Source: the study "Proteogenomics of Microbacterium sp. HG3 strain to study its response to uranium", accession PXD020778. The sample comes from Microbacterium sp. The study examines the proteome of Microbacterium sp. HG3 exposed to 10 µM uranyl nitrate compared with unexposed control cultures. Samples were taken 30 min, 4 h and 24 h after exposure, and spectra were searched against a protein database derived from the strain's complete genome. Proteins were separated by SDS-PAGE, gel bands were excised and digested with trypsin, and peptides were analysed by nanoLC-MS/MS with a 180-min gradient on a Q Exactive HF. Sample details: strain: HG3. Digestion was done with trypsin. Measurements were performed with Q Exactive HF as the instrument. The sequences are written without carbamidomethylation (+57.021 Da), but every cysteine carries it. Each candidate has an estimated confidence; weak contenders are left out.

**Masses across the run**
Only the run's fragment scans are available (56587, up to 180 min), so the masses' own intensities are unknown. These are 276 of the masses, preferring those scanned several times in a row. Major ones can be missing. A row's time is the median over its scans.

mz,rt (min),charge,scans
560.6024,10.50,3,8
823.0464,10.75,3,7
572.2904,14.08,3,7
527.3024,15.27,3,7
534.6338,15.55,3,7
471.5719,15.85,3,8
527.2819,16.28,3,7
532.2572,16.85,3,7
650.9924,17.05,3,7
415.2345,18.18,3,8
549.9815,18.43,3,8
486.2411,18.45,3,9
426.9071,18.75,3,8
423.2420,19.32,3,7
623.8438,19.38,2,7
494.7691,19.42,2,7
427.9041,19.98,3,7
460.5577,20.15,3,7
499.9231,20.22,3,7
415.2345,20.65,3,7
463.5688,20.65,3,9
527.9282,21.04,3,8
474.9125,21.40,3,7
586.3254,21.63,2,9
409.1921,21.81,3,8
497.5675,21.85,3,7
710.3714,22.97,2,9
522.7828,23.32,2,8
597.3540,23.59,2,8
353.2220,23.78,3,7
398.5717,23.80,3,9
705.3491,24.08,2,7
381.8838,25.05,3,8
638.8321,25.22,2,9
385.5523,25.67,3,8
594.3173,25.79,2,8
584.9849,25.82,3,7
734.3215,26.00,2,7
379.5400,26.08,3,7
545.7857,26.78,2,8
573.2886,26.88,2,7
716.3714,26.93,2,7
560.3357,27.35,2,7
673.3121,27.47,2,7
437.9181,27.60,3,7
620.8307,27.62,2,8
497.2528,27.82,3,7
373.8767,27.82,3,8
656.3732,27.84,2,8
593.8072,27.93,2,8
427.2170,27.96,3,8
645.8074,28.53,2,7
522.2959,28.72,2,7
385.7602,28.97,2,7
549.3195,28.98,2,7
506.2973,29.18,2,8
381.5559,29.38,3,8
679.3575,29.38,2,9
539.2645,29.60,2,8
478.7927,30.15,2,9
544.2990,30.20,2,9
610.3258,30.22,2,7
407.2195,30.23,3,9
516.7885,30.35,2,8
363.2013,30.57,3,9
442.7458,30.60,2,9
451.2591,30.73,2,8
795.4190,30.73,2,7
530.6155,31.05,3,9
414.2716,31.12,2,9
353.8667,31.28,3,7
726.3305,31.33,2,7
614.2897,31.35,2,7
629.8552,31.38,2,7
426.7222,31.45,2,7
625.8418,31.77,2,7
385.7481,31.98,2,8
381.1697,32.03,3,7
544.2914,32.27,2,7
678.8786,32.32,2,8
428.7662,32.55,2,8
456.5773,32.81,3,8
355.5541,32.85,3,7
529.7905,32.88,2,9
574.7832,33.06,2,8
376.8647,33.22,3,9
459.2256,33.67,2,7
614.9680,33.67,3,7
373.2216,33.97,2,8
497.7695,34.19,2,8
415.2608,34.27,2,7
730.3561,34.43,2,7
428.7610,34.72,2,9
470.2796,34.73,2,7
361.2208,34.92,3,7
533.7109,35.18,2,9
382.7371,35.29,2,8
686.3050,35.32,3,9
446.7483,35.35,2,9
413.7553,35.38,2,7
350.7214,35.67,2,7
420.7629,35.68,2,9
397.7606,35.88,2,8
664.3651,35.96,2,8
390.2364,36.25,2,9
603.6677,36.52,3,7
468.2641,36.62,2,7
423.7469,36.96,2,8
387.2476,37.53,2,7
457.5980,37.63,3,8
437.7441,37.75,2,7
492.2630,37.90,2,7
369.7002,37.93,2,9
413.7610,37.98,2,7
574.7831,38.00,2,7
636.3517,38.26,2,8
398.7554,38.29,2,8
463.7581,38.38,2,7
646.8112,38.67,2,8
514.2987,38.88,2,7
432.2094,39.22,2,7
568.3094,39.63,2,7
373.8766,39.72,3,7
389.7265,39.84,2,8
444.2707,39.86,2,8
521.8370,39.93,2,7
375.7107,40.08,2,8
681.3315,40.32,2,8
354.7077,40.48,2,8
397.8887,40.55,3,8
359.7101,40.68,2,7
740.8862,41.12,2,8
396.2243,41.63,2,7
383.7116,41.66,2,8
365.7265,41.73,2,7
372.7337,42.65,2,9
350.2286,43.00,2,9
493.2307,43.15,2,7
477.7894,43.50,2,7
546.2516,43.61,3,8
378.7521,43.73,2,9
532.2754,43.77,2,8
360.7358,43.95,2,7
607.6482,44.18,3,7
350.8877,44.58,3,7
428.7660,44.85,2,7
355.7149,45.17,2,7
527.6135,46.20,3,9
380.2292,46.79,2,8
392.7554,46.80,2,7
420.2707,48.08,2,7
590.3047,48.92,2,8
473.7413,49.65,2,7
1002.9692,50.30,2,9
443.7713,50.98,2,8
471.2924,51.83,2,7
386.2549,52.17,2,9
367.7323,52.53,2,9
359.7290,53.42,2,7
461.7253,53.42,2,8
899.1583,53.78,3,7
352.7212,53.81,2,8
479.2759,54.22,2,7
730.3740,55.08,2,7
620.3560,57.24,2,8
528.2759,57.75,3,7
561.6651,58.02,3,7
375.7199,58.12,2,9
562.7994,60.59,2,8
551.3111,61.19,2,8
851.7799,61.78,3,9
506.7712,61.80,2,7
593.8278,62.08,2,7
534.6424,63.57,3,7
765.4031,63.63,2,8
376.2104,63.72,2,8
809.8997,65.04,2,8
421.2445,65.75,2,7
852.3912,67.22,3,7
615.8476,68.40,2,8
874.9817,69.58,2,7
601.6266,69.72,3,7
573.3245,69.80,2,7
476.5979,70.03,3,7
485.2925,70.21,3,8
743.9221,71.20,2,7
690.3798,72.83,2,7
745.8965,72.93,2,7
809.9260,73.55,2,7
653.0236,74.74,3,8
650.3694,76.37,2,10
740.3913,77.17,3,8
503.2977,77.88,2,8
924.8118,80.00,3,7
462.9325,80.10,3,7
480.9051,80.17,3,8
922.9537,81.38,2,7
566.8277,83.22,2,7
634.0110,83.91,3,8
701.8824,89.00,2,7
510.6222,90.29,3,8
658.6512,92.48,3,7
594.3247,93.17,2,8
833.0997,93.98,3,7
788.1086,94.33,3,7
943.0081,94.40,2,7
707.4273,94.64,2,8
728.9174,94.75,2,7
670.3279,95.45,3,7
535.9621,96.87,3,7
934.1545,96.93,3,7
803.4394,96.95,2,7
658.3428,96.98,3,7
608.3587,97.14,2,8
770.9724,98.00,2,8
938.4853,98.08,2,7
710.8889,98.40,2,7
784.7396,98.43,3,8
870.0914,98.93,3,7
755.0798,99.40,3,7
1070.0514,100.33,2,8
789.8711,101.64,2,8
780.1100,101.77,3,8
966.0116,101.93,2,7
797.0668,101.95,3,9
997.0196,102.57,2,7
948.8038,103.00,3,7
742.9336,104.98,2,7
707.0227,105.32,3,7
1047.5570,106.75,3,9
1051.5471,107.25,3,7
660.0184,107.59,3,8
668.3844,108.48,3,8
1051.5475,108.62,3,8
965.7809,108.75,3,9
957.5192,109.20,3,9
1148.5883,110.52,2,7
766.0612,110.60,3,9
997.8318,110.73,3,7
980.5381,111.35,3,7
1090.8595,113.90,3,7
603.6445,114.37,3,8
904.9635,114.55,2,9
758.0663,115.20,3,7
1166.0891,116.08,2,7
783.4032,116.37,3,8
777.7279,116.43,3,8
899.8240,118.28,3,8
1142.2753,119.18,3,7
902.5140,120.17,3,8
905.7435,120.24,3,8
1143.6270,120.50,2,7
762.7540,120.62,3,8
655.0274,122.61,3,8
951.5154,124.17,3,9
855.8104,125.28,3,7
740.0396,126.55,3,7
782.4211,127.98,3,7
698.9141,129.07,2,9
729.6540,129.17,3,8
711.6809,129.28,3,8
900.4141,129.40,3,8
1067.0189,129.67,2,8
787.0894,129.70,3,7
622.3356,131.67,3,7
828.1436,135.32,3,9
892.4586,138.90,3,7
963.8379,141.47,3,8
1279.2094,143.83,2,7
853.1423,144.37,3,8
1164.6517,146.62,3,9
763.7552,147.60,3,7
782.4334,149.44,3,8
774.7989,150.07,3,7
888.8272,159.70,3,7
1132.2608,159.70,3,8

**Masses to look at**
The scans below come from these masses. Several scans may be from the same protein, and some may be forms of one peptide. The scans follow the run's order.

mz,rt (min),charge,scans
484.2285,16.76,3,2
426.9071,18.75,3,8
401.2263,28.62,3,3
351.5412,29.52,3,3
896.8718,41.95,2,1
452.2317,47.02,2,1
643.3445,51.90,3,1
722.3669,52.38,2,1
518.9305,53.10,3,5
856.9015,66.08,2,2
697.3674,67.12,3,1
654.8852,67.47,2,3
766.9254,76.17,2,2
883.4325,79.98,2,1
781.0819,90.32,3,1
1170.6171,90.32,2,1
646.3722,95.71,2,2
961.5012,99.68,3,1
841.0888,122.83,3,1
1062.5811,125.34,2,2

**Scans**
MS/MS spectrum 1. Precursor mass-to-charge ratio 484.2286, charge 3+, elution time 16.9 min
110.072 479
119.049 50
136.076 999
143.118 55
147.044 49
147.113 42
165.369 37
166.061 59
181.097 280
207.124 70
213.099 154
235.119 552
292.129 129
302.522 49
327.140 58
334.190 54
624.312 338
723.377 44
Fragment ions: 110.072 is immonium H | 136.076 is immonium Y | 207.124 is int PH-CO | 213.099 is y2+ | 235.119 is int PH | 292.129 is b2+ | 327.140 is y3+ | 334.190 is int PHV | 624.312 is y6+ | 723.377 is y7+
Potential peptides:
1. YQSDPHVPTVNHG | good

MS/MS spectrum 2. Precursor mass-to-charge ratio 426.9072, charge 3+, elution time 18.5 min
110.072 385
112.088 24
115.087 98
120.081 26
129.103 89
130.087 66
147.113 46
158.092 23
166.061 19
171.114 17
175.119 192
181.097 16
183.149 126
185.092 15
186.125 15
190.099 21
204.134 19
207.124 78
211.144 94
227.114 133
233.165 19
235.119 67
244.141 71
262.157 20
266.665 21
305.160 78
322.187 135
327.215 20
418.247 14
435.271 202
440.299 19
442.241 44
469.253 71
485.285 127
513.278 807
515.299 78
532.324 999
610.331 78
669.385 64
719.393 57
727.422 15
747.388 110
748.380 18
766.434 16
Fragment ions: 110.072 is immonium H | 112.088 is immonium R-NH3 | 120.081 is immonium F | 158.092 is y1-NH3+ | 175.119 is y1+ | 183.149 is int PL-CO | 207.124 is int PH-CO | 211.144 is int PL | 227.114 is b2-NH3+ | 235.119 is int PH | 244.141 is b2+ | 266.665 is y4++ | 305.160 is y2-NH3+ | 322.187 is y2+ | 418.247 is y3-NH3+ | 435.271 is y3+ | 442.241 is b4+ | 485.285 is a5+ | 513.278 is b5+ | 515.299 is y4-NH3+ | 532.324 is y4+ | 610.331 is b6+ | 669.385 is y5+ | 719.393 is a7+ | 747.388 is b7+ | 766.434 is y6+
Potential peptides:
1. SRPTAPHPLFR | firm

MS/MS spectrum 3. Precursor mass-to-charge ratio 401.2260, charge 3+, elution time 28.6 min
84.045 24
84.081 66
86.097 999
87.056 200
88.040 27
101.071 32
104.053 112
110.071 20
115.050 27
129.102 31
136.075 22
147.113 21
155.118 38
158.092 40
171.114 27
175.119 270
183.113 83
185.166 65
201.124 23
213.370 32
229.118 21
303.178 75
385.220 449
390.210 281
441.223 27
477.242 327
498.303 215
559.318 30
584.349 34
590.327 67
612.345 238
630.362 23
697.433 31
Fragment ions: 84.045 is immonium Q-NH3 | 86.097 is immonium L/I | 87.056 is immonium N | 88.040 is immonium D | 101.071 is immonium Q | 158.092 is y1-NH3+ | 175.119 is y1+ | 183.113 is int LS-H2O | 201.124 is int LS | 229.118 is int ID | 303.178 is y2+ | 385.220 is b3+ | 390.210 is y3+ | 477.242 is y4+ | 498.303 is b4+ | 584.349 is a5+ | 590.327 is y5+ | 612.345 is b5+
Potential peptides:
1. RIDINLSSQR | firm

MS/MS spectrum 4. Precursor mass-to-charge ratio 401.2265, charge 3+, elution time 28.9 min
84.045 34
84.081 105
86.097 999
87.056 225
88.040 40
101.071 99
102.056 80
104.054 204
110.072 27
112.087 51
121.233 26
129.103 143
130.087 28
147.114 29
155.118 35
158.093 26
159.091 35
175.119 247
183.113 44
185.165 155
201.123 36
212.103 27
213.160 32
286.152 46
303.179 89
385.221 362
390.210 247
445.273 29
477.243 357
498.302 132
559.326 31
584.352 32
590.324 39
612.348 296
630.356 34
The same precursor as scan 3 and at about the same time. Shared peaks include scan 3's b3+, b4+, b5+, y1+, y2+, y3+, y4+ and y5+.
Fragment ions: 84.045 is immonium Q-NH3 | 86.097 is immonium L/I | 87.056 is immonium N | 88.040 is immonium D | 101.071 is immonium Q | 112.087 is immonium R-NH3 | 158.093 is y1-NH3+ | 175.119 is y1+ | 183.113 is int LS-H2O | 201.123 is int LS | 286.152 is y2-NH3+ | 303.179 is y2+ | 385.221 is b3+ | 390.210 is y3+ | 477.243 is y4+ | 498.302 is b4+ | 584.352 is a5+ | 590.324 is y5+ | 612.348 is b5+
Potential peptides:
1. RIDINLSSQR | firm

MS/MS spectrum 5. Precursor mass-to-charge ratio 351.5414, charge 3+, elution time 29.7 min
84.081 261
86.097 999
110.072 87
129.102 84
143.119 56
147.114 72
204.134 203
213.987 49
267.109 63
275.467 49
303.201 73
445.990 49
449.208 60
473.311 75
Fragment ions: 84.081 is immonium K-NH3 | 86.097 is immonium L/I | 110.072 is immonium H | 129.102 is y1-H2O+ | 147.114 is y1+ | 204.134 is y2+ | 267.109 is b2+ | 303.201 is y3+ | 449.208 is b4-H2O+ | 473.311 is y5+
Potential peptides:
1. HEVTIGLVGK | firm

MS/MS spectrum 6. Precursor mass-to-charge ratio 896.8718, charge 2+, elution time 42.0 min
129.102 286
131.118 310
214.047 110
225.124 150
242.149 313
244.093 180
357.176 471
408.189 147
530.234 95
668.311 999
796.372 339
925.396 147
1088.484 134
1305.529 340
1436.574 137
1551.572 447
Fragment ions: 129.102 is y1-H2O+ | 225.124 is b2-NH3+ | 242.149 is b2+ | 244.093 is int QD | 357.176 is b3+ | 408.189 is y3+ | 668.311 is y5+ | 796.372 is y7+ | 925.396 is y8+ | 1088.484 is y9+ | 1305.529 is y11+ | 1436.574 is y12+ | 1551.572 is y13+
Potential peptides:
1. IQDMGCYEGAPYCTK | firm

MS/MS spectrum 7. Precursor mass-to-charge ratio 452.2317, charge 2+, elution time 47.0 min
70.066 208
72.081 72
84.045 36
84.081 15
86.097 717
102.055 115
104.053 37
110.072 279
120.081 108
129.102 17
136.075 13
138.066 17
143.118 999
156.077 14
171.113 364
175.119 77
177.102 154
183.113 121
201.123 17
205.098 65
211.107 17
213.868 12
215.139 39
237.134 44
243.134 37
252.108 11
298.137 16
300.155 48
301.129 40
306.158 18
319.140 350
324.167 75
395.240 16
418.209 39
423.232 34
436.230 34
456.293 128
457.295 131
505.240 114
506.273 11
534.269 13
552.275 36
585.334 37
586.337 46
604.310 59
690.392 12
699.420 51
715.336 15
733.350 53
Fragment ions: 72.081 is immonium V | 84.045 is immonium E-H2O | 86.097 is immonium L/I | 102.055 is immonium E | 110.072 is immonium H | 136.075 is immonium Y | 143.118 is a2+ | 171.113 is b2+ | 215.139 is int LE-CO | 237.134 is int VH | 243.134 is int LE | 300.155 is b3+ | 301.129 is y2-H2O+ | 306.158 is int SVH-H2O | 319.140 is y2+ | 324.167 is int SVH | 418.209 is y3+ | 423.232 is int VSVH | 505.240 is y4+ | 604.310 is y5+ | 715.336 is y6-H2O+ | 733.350 is y6+
Potential peptides:
1. GLEVSVHY | firm

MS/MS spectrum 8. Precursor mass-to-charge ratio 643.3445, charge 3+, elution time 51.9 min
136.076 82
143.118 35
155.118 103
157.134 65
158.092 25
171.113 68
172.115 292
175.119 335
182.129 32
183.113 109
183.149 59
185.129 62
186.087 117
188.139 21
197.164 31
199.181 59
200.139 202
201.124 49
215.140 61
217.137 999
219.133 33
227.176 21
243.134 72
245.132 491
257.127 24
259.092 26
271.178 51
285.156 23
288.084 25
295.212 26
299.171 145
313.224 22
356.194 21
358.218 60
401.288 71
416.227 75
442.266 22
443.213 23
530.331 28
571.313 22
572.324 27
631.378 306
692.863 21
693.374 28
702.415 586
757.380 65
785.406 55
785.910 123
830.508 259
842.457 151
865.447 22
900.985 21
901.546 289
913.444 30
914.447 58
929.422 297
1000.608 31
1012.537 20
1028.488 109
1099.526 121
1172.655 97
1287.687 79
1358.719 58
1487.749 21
Fragment ions: 158.092 is y1-NH3+ | 175.119 is y1+ | 217.137 is a2+ | 245.132 is b2+ | 257.127 is int NAA | 285.156 is int GQV | 299.171 is int LGQ | 356.194 is int VNAA | 358.218 is b3+ | 416.227 is y4+ | 572.324 is y5+ | 692.863 is y14++ | 785.406 is y16++ | 785.910 is y16++ iso1 | 913.444 is y9-NH3+ | 914.447 is y9-NH3+ iso1
Potential peptides:
1. MLLGQVNAAVGATERPGSR via the M+1 peak | fair
2. MLLGQ[Deamidated]VNAAVGATERPGSR | speculative

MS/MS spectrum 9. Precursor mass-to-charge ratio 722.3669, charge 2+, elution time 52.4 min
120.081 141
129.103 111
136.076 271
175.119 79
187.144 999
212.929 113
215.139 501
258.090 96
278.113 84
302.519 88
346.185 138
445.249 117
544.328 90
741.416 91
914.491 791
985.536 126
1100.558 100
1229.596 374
Fragment ions: 175.119 is y1+ | 187.144 is a2+ | 215.139 is b2+ | 258.090 is int PC | 346.185 is y3+ | 445.249 is y4+ | 544.328 is y5+ | 914.491 is y8+ | 985.536 is y9+ | 1100.558 is y10+ | 1229.596 is y11+
Potential peptides:
1. TLEDAPCIVVGNR | firm

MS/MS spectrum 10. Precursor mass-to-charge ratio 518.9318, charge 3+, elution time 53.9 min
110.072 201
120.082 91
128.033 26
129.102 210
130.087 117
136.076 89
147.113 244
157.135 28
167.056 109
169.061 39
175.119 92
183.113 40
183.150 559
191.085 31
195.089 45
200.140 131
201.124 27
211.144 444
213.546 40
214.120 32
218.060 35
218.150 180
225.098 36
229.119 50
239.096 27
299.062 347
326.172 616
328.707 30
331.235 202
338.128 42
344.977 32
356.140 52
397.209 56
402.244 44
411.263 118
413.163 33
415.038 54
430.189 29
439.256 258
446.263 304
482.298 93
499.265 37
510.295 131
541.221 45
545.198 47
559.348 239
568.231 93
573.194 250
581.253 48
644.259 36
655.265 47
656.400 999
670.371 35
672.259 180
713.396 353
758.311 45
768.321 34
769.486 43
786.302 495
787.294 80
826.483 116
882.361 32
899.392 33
Fragment ions: 110.072 is immonium H | 129.102 is y1-H2O+ | 130.087 is y1-NH3+ | 147.113 is y1+ | 183.150 is int LP-CO | 191.085 is a2+ | 195.089 is int HG | 200.140 is y2-H2O+ | 201.124 is y2-NH3+ | 211.144 is int LP | 214.120 is int VN | 218.060 is int GC | 218.150 is y2+ | 225.098 is int SH | 229.119 is int ID | 326.172 is int PID | 328.707 is y6++ | 331.235 is y3+ | 338.128 is b3-H2O+ | 356.140 is b3+ | 413.163 is b4+ | 439.256 is int LPID | 446.263 is y4+ | 510.295 is int PIDLA | 545.198 is a5+ | 559.348 is y5+ | 573.194 is b5+ | 656.400 is y6+ | 672.259 is b6+ | 758.311 is a7+ | 769.486 is y7+ | 786.302 is b7+ | 882.361 is b8-NH3+ | 899.392 is b8+
Potential peptides:
1. MSHGCVNLPIDLAK | firm

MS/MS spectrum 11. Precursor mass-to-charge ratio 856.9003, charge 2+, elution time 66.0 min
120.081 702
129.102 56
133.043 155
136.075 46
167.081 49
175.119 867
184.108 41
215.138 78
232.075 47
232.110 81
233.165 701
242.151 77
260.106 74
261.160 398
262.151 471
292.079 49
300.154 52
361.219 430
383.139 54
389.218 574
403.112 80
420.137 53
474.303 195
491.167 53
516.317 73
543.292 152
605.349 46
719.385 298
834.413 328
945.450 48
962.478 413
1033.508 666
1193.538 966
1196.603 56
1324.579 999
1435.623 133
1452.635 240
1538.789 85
Fragment ions: 120.081 is immonium F | 133.043 is immonium C(cam) | 175.119 is y1+ | 232.075 is int CA | 232.110 is int QM-CO | 233.165 is a2+ | 242.151 is int LQ | 260.106 is int QM | 261.160 is b2+ | 262.151 is y2+ | 292.079 is int MC | 361.219 is y3+ | 389.218 is b3+ | 420.137 is int QMC | 474.303 is y4+ | 605.349 is y5+ | 719.385 is y6+ | 834.413 is y7+ | 945.450 is y8-NH3+ | 962.478 is y8+ | 1033.508 is y9+ | 1193.538 is y10+ | 1324.579 is y11+ | 1435.623 is y12-NH3+ | 1452.635 is y12+
Potential peptides:
1. FLQMCAQDNMIVSR | firm

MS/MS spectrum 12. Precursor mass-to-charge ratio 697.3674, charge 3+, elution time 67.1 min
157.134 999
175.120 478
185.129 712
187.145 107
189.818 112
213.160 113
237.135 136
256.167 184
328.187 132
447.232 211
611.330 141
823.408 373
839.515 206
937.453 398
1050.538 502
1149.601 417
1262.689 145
Fragment ions: 157.134 is a2+ | 175.120 is y1+ | 185.129 is b2+ | 213.160 is int VL | 256.167 is b3+ | 328.187 is int DVL | 611.330 is y5+ | 823.408 is y7+ | 937.453 is y8+ | 1050.538 is y9+ | 1149.601 is y10+ | 1262.689 is y11+
Potential peptides:
1. ALAEGATDVLVINPDAHIDR | good

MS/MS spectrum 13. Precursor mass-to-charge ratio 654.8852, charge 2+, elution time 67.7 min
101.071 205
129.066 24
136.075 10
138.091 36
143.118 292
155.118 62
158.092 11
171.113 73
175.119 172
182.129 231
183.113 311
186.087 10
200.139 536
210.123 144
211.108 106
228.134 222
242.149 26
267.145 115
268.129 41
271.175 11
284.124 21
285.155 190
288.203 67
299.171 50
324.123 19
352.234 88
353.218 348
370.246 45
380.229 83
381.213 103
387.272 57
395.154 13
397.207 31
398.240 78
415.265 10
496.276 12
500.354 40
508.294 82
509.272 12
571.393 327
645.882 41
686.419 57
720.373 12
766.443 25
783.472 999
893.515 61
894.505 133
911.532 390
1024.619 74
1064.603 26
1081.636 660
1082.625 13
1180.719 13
Fragment ions: 101.071 is a1+ | 143.118 is int GI-CO | 158.092 is y1-NH3+ | 171.113 is int GI | 175.119 is y1+ | 200.139 is a2+ | 210.123 is b2-H2O+ | 211.108 is b2-NH3+ | 228.134 is b2+ | 242.149 is int IQ | 267.145 is b3-H2O+ | 268.129 is b3-NH3+ | 271.175 is y2-NH3+ | 284.124 is int PDA | 285.155 is b3+ | 288.203 is y2+ | 299.171 is int GIQ | 370.246 is y3-NH3+ | 380.229 is b4-H2O+ | 381.213 is b4-NH3+ | 387.272 is y3+ | 397.207 is int PDAL | 398.240 is b4+ | 496.276 is int PDALV | 500.354 is y4+ | 509.272 is b5-NH3+ | 571.393 is y5+ | 645.882 is parent-H2O++ | 686.419 is y6+ | 720.373 is b7-H2O+ | 766.443 is y7-NH3+ | 783.472 is y7+ | 893.515 is y8-H2O+ | 894.505 is y8-NH3+ | 911.532 is y8+ | 1024.619 is y9+ | 1064.603 is y10-NH3+ | 1081.636 is y10+
Potential peptides:
1. QVGIQPDALVLR | firm

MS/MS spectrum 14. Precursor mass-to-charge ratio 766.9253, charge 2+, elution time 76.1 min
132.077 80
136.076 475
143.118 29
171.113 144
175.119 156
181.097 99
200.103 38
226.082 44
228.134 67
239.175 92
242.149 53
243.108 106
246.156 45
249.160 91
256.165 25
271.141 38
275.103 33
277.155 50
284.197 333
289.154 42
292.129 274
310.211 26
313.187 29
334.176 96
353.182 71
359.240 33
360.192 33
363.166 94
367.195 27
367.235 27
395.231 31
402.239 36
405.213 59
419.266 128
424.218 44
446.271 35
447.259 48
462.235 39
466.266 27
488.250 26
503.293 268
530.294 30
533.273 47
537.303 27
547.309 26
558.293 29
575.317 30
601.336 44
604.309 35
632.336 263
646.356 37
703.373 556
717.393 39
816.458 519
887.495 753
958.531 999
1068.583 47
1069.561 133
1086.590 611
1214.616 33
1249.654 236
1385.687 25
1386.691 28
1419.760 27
Fragment ions: 136.076 is immonium Y | 143.118 is a2+ | 171.113 is b2+ | 175.119 is y1+ | 200.103 is int QA | 246.156 is y2+ | 249.160 is int LY-CO | 256.165 is int AAL | 271.141 is int QAA | 277.155 is int LY | 284.197 is b3+ | 292.129 is int YQ | 334.176 is int GLY | 359.240 is y3+ | 363.166 is int YQA | 405.213 is int LYQ | 419.266 is a4+ | 446.271 is y4+ | 447.259 is b4+ | 462.235 is int GLYQ | 503.293 is y5+ | 558.293 is b5-NH3+ | 575.317 is b5+ | 632.336 is y6+ | 646.356 is b6+ | 703.373 is y7+ | 717.393 is b7+ | 816.458 is y8+ | 887.495 is y9+ | 958.531 is y10+ | 1068.583 is y11-H2O+ | 1069.561 is b11-H2O+ | 1086.590 is y11+ | 1249.654 is y12+ | 1419.760 is y14+
Potential peptides:
1. LGLYQAALAEGSLAR | tentative
2. LGLYQAALAEGSIAR | tentative

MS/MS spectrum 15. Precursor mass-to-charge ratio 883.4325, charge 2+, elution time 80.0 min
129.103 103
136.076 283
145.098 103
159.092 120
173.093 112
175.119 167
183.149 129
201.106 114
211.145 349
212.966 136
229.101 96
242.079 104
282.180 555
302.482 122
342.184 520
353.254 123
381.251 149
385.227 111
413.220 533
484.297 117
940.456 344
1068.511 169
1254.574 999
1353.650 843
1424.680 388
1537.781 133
Fragment ions: 175.119 is y1+ | 183.149 is int PL-CO | 201.106 is a2+ | 211.145 is int PL | 229.101 is b2+ | 282.180 is int PLA | 342.184 is b3+ | 381.251 is int PLAV | 385.227 is a4+ | 413.220 is b4+ | 940.456 is y8+ | 1068.511 is y9+ | 1254.574 is y11+ | 1353.650 is y12+ | 1424.680 is y13+
Potential peptides:
1. MPLAVGEQGPEFSFTR | good

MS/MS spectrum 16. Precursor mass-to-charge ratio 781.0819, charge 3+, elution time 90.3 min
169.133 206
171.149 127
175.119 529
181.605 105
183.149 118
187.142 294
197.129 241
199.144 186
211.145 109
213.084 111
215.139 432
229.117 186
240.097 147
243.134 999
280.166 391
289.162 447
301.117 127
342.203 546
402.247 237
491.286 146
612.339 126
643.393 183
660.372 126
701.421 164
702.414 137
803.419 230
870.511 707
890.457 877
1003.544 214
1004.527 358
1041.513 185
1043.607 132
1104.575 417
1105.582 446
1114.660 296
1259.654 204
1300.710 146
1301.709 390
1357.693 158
Fragment ions: 169.133 is int PV-CO | 171.149 is int VV-CO | 175.119 is y1+ | 197.129 is int PV | 199.144 is int VV | 215.139 is a2+ | 229.117 is int EV | 243.134 is b2+ | 289.162 is y2+ | 301.117 is int NAD | 342.203 is b3+ | 402.247 is y3+ | 643.393 is y5+ | 803.419 is y6+ | 890.457 is y7+ | 1003.544 is y8+ | 1104.575 is y9+ | 1105.582 is y9+ iso1 | 1300.710 is y11+ | 1301.709 is y11+ iso1
Potential peptides:
1. LEVVVENADAPVTISCQLLNR via the M+1 peak | fair
2. LEVVVEN[Deamidated]ADAPVTISCQLLNR | speculative

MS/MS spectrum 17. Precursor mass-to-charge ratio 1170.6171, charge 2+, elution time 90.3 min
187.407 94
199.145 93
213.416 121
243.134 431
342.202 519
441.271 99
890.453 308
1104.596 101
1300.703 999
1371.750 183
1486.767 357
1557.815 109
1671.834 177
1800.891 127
Fragment ions: 199.145 is int VV | 243.134 is b2+ | 342.202 is b3+ | 441.271 is b4+ | 890.453 is y7+ | 1300.703 is y11+ | 1371.750 is y12+ | 1486.767 is y13+ | 1557.815 is y14+ | 1671.834 is y15+ | 1800.891 is y16+
Potential peptides:
1. LEVVVENADAPVTISCQLLNR | firm

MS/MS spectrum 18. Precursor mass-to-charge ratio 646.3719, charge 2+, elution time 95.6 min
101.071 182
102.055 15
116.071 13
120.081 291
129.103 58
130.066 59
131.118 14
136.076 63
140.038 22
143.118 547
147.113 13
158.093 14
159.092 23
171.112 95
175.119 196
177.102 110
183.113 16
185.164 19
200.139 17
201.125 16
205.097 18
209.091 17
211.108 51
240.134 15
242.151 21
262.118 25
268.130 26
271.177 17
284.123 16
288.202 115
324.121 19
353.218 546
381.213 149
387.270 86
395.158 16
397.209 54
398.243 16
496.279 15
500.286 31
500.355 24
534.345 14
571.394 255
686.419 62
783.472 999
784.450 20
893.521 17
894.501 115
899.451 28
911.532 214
Against scan 13, this peptide measures about 17.03 Da lighter. The peaks in common include scan 13's y1+, y2+, y3+, y4+, y5+, y6+, y7+ and y8+. Shifted by that mass: that scan's b2+ to 211.108, b3+ to 268.130, b4+ to 381.213.
Fragment ions: 101.071 is immonium Q | 143.118 is int GI-CO | 158.093 is y1-NH3+ | 171.112 is int GI | 175.119 is y1+ | 183.113 is a2+ | 211.108 is b2+ | 240.134 is a3+ | 242.151 is int IQ | 268.130 is b3+ | 271.177 is y2-NH3+ | 284.123 is int PDA | 288.202 is y2+ | 353.218 is a4+ | 381.213 is b4+ | 387.270 is y3+ | 397.209 is int PDAL | 496.279 is int PDALV | 500.355 is y4+ | 571.394 is y5+ | 686.419 is y6+ | 783.472 is y7+ | 893.521 is y8-H2O+ | 894.501 is y8-NH3+ | 911.532 is y8+
Potential peptides:
1. [Gln->pyro-Glu]-QVGIQPDALVLR | firm

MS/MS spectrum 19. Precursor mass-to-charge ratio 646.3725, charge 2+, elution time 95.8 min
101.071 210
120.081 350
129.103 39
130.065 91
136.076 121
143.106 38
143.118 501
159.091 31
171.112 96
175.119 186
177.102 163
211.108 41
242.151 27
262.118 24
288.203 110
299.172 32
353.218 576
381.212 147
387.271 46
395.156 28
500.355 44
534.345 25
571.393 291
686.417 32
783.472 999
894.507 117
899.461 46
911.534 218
The same precursor as scan 18 and at about the same time. The peaks in common include that scan's y1+, y2+, y3+, y4+, y5+, y6+, y7+ and y8+.
Fragment ions: 101.071 is immonium Q | 143.118 is int GI-CO | 171.112 is int GI | 175.119 is y1+ | 211.108 is b2+ | 242.151 is int IQ | 288.203 is y2+ | 299.172 is int GIQ | 353.218 is a4+ | 381.212 is b4+ | 387.271 is y3+ | 500.355 is y4+ | 571.393 is y5+ | 686.417 is y6+ | 783.472 is y7+ | 894.507 is y8-NH3+ | 911.534 is y8+
Potential peptides:
1. [Gln->pyro-Glu]-QVGIQPDALVLR | firm

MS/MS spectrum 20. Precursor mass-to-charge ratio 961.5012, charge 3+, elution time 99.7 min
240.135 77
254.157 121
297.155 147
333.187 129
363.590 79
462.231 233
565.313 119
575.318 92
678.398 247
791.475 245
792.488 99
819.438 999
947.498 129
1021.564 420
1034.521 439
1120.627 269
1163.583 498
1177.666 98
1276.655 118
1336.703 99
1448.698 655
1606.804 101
Fragment ions: 254.157 is b2+ | 333.187 is y3+ | 462.231 is y4+ | 565.313 is b5+ | 575.318 is y5+ | 678.398 is b6+ | 791.475 is b7+ | 819.438 is y7+ | 947.498 is y8+ | 1021.564 is b9+ | 1034.521 is y9+ | 1120.627 is b10+ | 1163.583 is y10+ | 1177.666 is b11+ | 1276.655 is y11+ | 1448.698 is y13+
Potential peptides:
1. PRPDVIITEVGGTVGDIESQPFLESAR | firm

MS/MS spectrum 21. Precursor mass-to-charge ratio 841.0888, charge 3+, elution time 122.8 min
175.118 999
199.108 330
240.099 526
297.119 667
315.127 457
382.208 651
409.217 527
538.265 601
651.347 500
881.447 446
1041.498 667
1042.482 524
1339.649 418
Fragment ions: 175.118 is y1+ | 199.108 is int PT | 240.099 is b2-H2O+ | 297.119 is b3-H2O+ | 315.127 is b3+ | 409.217 is y3+ | 538.265 is y4+ | 651.347 is y5+ | 881.447 is y7+ | 1041.498 is y8+ | 1339.649 is y11+
Potential peptides:
1. EQGIPTLGICLGLQCMVIEYAR | tentative
2. EQGIPTLGLCLGLQCMVIEYAR | tentative

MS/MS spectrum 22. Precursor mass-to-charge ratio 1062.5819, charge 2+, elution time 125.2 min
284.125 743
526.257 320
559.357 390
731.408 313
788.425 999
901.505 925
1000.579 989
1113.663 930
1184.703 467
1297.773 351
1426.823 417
Fragment ions: 284.125 is b3-H2O+ | 559.357 is y5+ | 731.408 is y7+ | 788.425 is y8+ | 901.505 is y9+ | 1000.579 is y10+ | 1113.663 is y11+ | 1184.703 is y12+ | 1297.773 is y13+ | 1426.823 is y14+
Potential peptides:
1. SVDPADLELAIVLGGDGTILR | good

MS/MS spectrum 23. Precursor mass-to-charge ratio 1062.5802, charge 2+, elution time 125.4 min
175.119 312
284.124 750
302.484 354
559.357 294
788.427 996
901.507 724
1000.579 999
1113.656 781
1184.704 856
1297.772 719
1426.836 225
Same precursor as scan 22 and at about the same time. The peaks in common include that scan's y5+, y8+, y9+, y10+, y11+, y12+, y13+ and y14+.
Fragment ions: 175.119 is y1+ | 284.124 is b3-H2O+ | 559.357 is y5+ | 788.427 is y8+ | 901.507 is y9+ | 1000.579 is y10+ | 1113.656 is y11+ | 1184.704 is y12+ | 1297.772 is y13+ | 1426.836 is y14+
Potential peptides:
1. SVDPADLELAIVLGGDGTILR | good

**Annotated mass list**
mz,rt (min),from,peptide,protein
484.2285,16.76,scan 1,YQSDPHVPTVNHG,-
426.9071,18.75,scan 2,SRPTAPHPLFR,pyrG
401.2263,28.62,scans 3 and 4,RIDINLSSQR,"L,D-transpeptidase (A0AAJ5VD39)"
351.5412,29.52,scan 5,HEVTIGLVGK,pyrG
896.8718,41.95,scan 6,IQDMGCYEGAPYCTK,"L,D-transpeptidase (A0AAJ5VD39)"
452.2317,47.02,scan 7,GLEVSVHY,"a variant or close relative of L,D-transpeptidase (A0AAJ5VD39)"
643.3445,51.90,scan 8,MLLGQVNAAVGATERPGSR via the M+1 peak (uncertain),-
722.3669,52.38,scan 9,TLEDAPCIVVGNR,priA
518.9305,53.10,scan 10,MSHGCVNLPIDLAK,"L,D-transpeptidase (A0AAJ5VD39)"
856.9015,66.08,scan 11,FLQMCAQDNMIVSR,-
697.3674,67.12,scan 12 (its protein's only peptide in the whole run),ALAEGATDVLVINPDAHIDR,Glycosyltransferase family 2 protein (A0AAJ5VCC7) (rests on one peptide)
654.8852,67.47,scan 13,QVGIQPDALVLR,pyrG
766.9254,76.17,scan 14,LGLYQAALAEGSLAR (I or L uncertain),pyrG
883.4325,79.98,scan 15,MPLAVGEQGPEFSFTR,-
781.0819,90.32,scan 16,LEVVVENADAPVTISCQLLNR via the M+1 peak (uncertain),-
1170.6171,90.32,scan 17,LEVVVENADAPVTISCQLLNR,-
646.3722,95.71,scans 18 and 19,[Gln->pyro-Glu]-QVGIQPDALVLR,pyrG
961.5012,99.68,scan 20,PRPDVIITEVGGTVGDIESQPFLESAR,pyrG
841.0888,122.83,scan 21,EQGIPTLGICLGLQCMVIEYAR (I or L uncertain),pyrG
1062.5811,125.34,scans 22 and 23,SVDPADLELAIVLGGDGTILR,-

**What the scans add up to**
- Scans 2, 5, 13, 14, 18, 19, 20 and 21: 6 peptides of CTP synthase (pyrG, A0AAD3X5P0, Microbacterium maritypicum). These scans cover residues 145-171, 213-224, 303-312, 387-408, 451-465 and 532-542 of its 564 residues.
- Scans 3, 4, 6, 7 and 10: 4 peptides of L,D-transpeptidase (PWF71_04850, A0AAJ5VD39, Microbacterium maritypicum) or of its close relatives.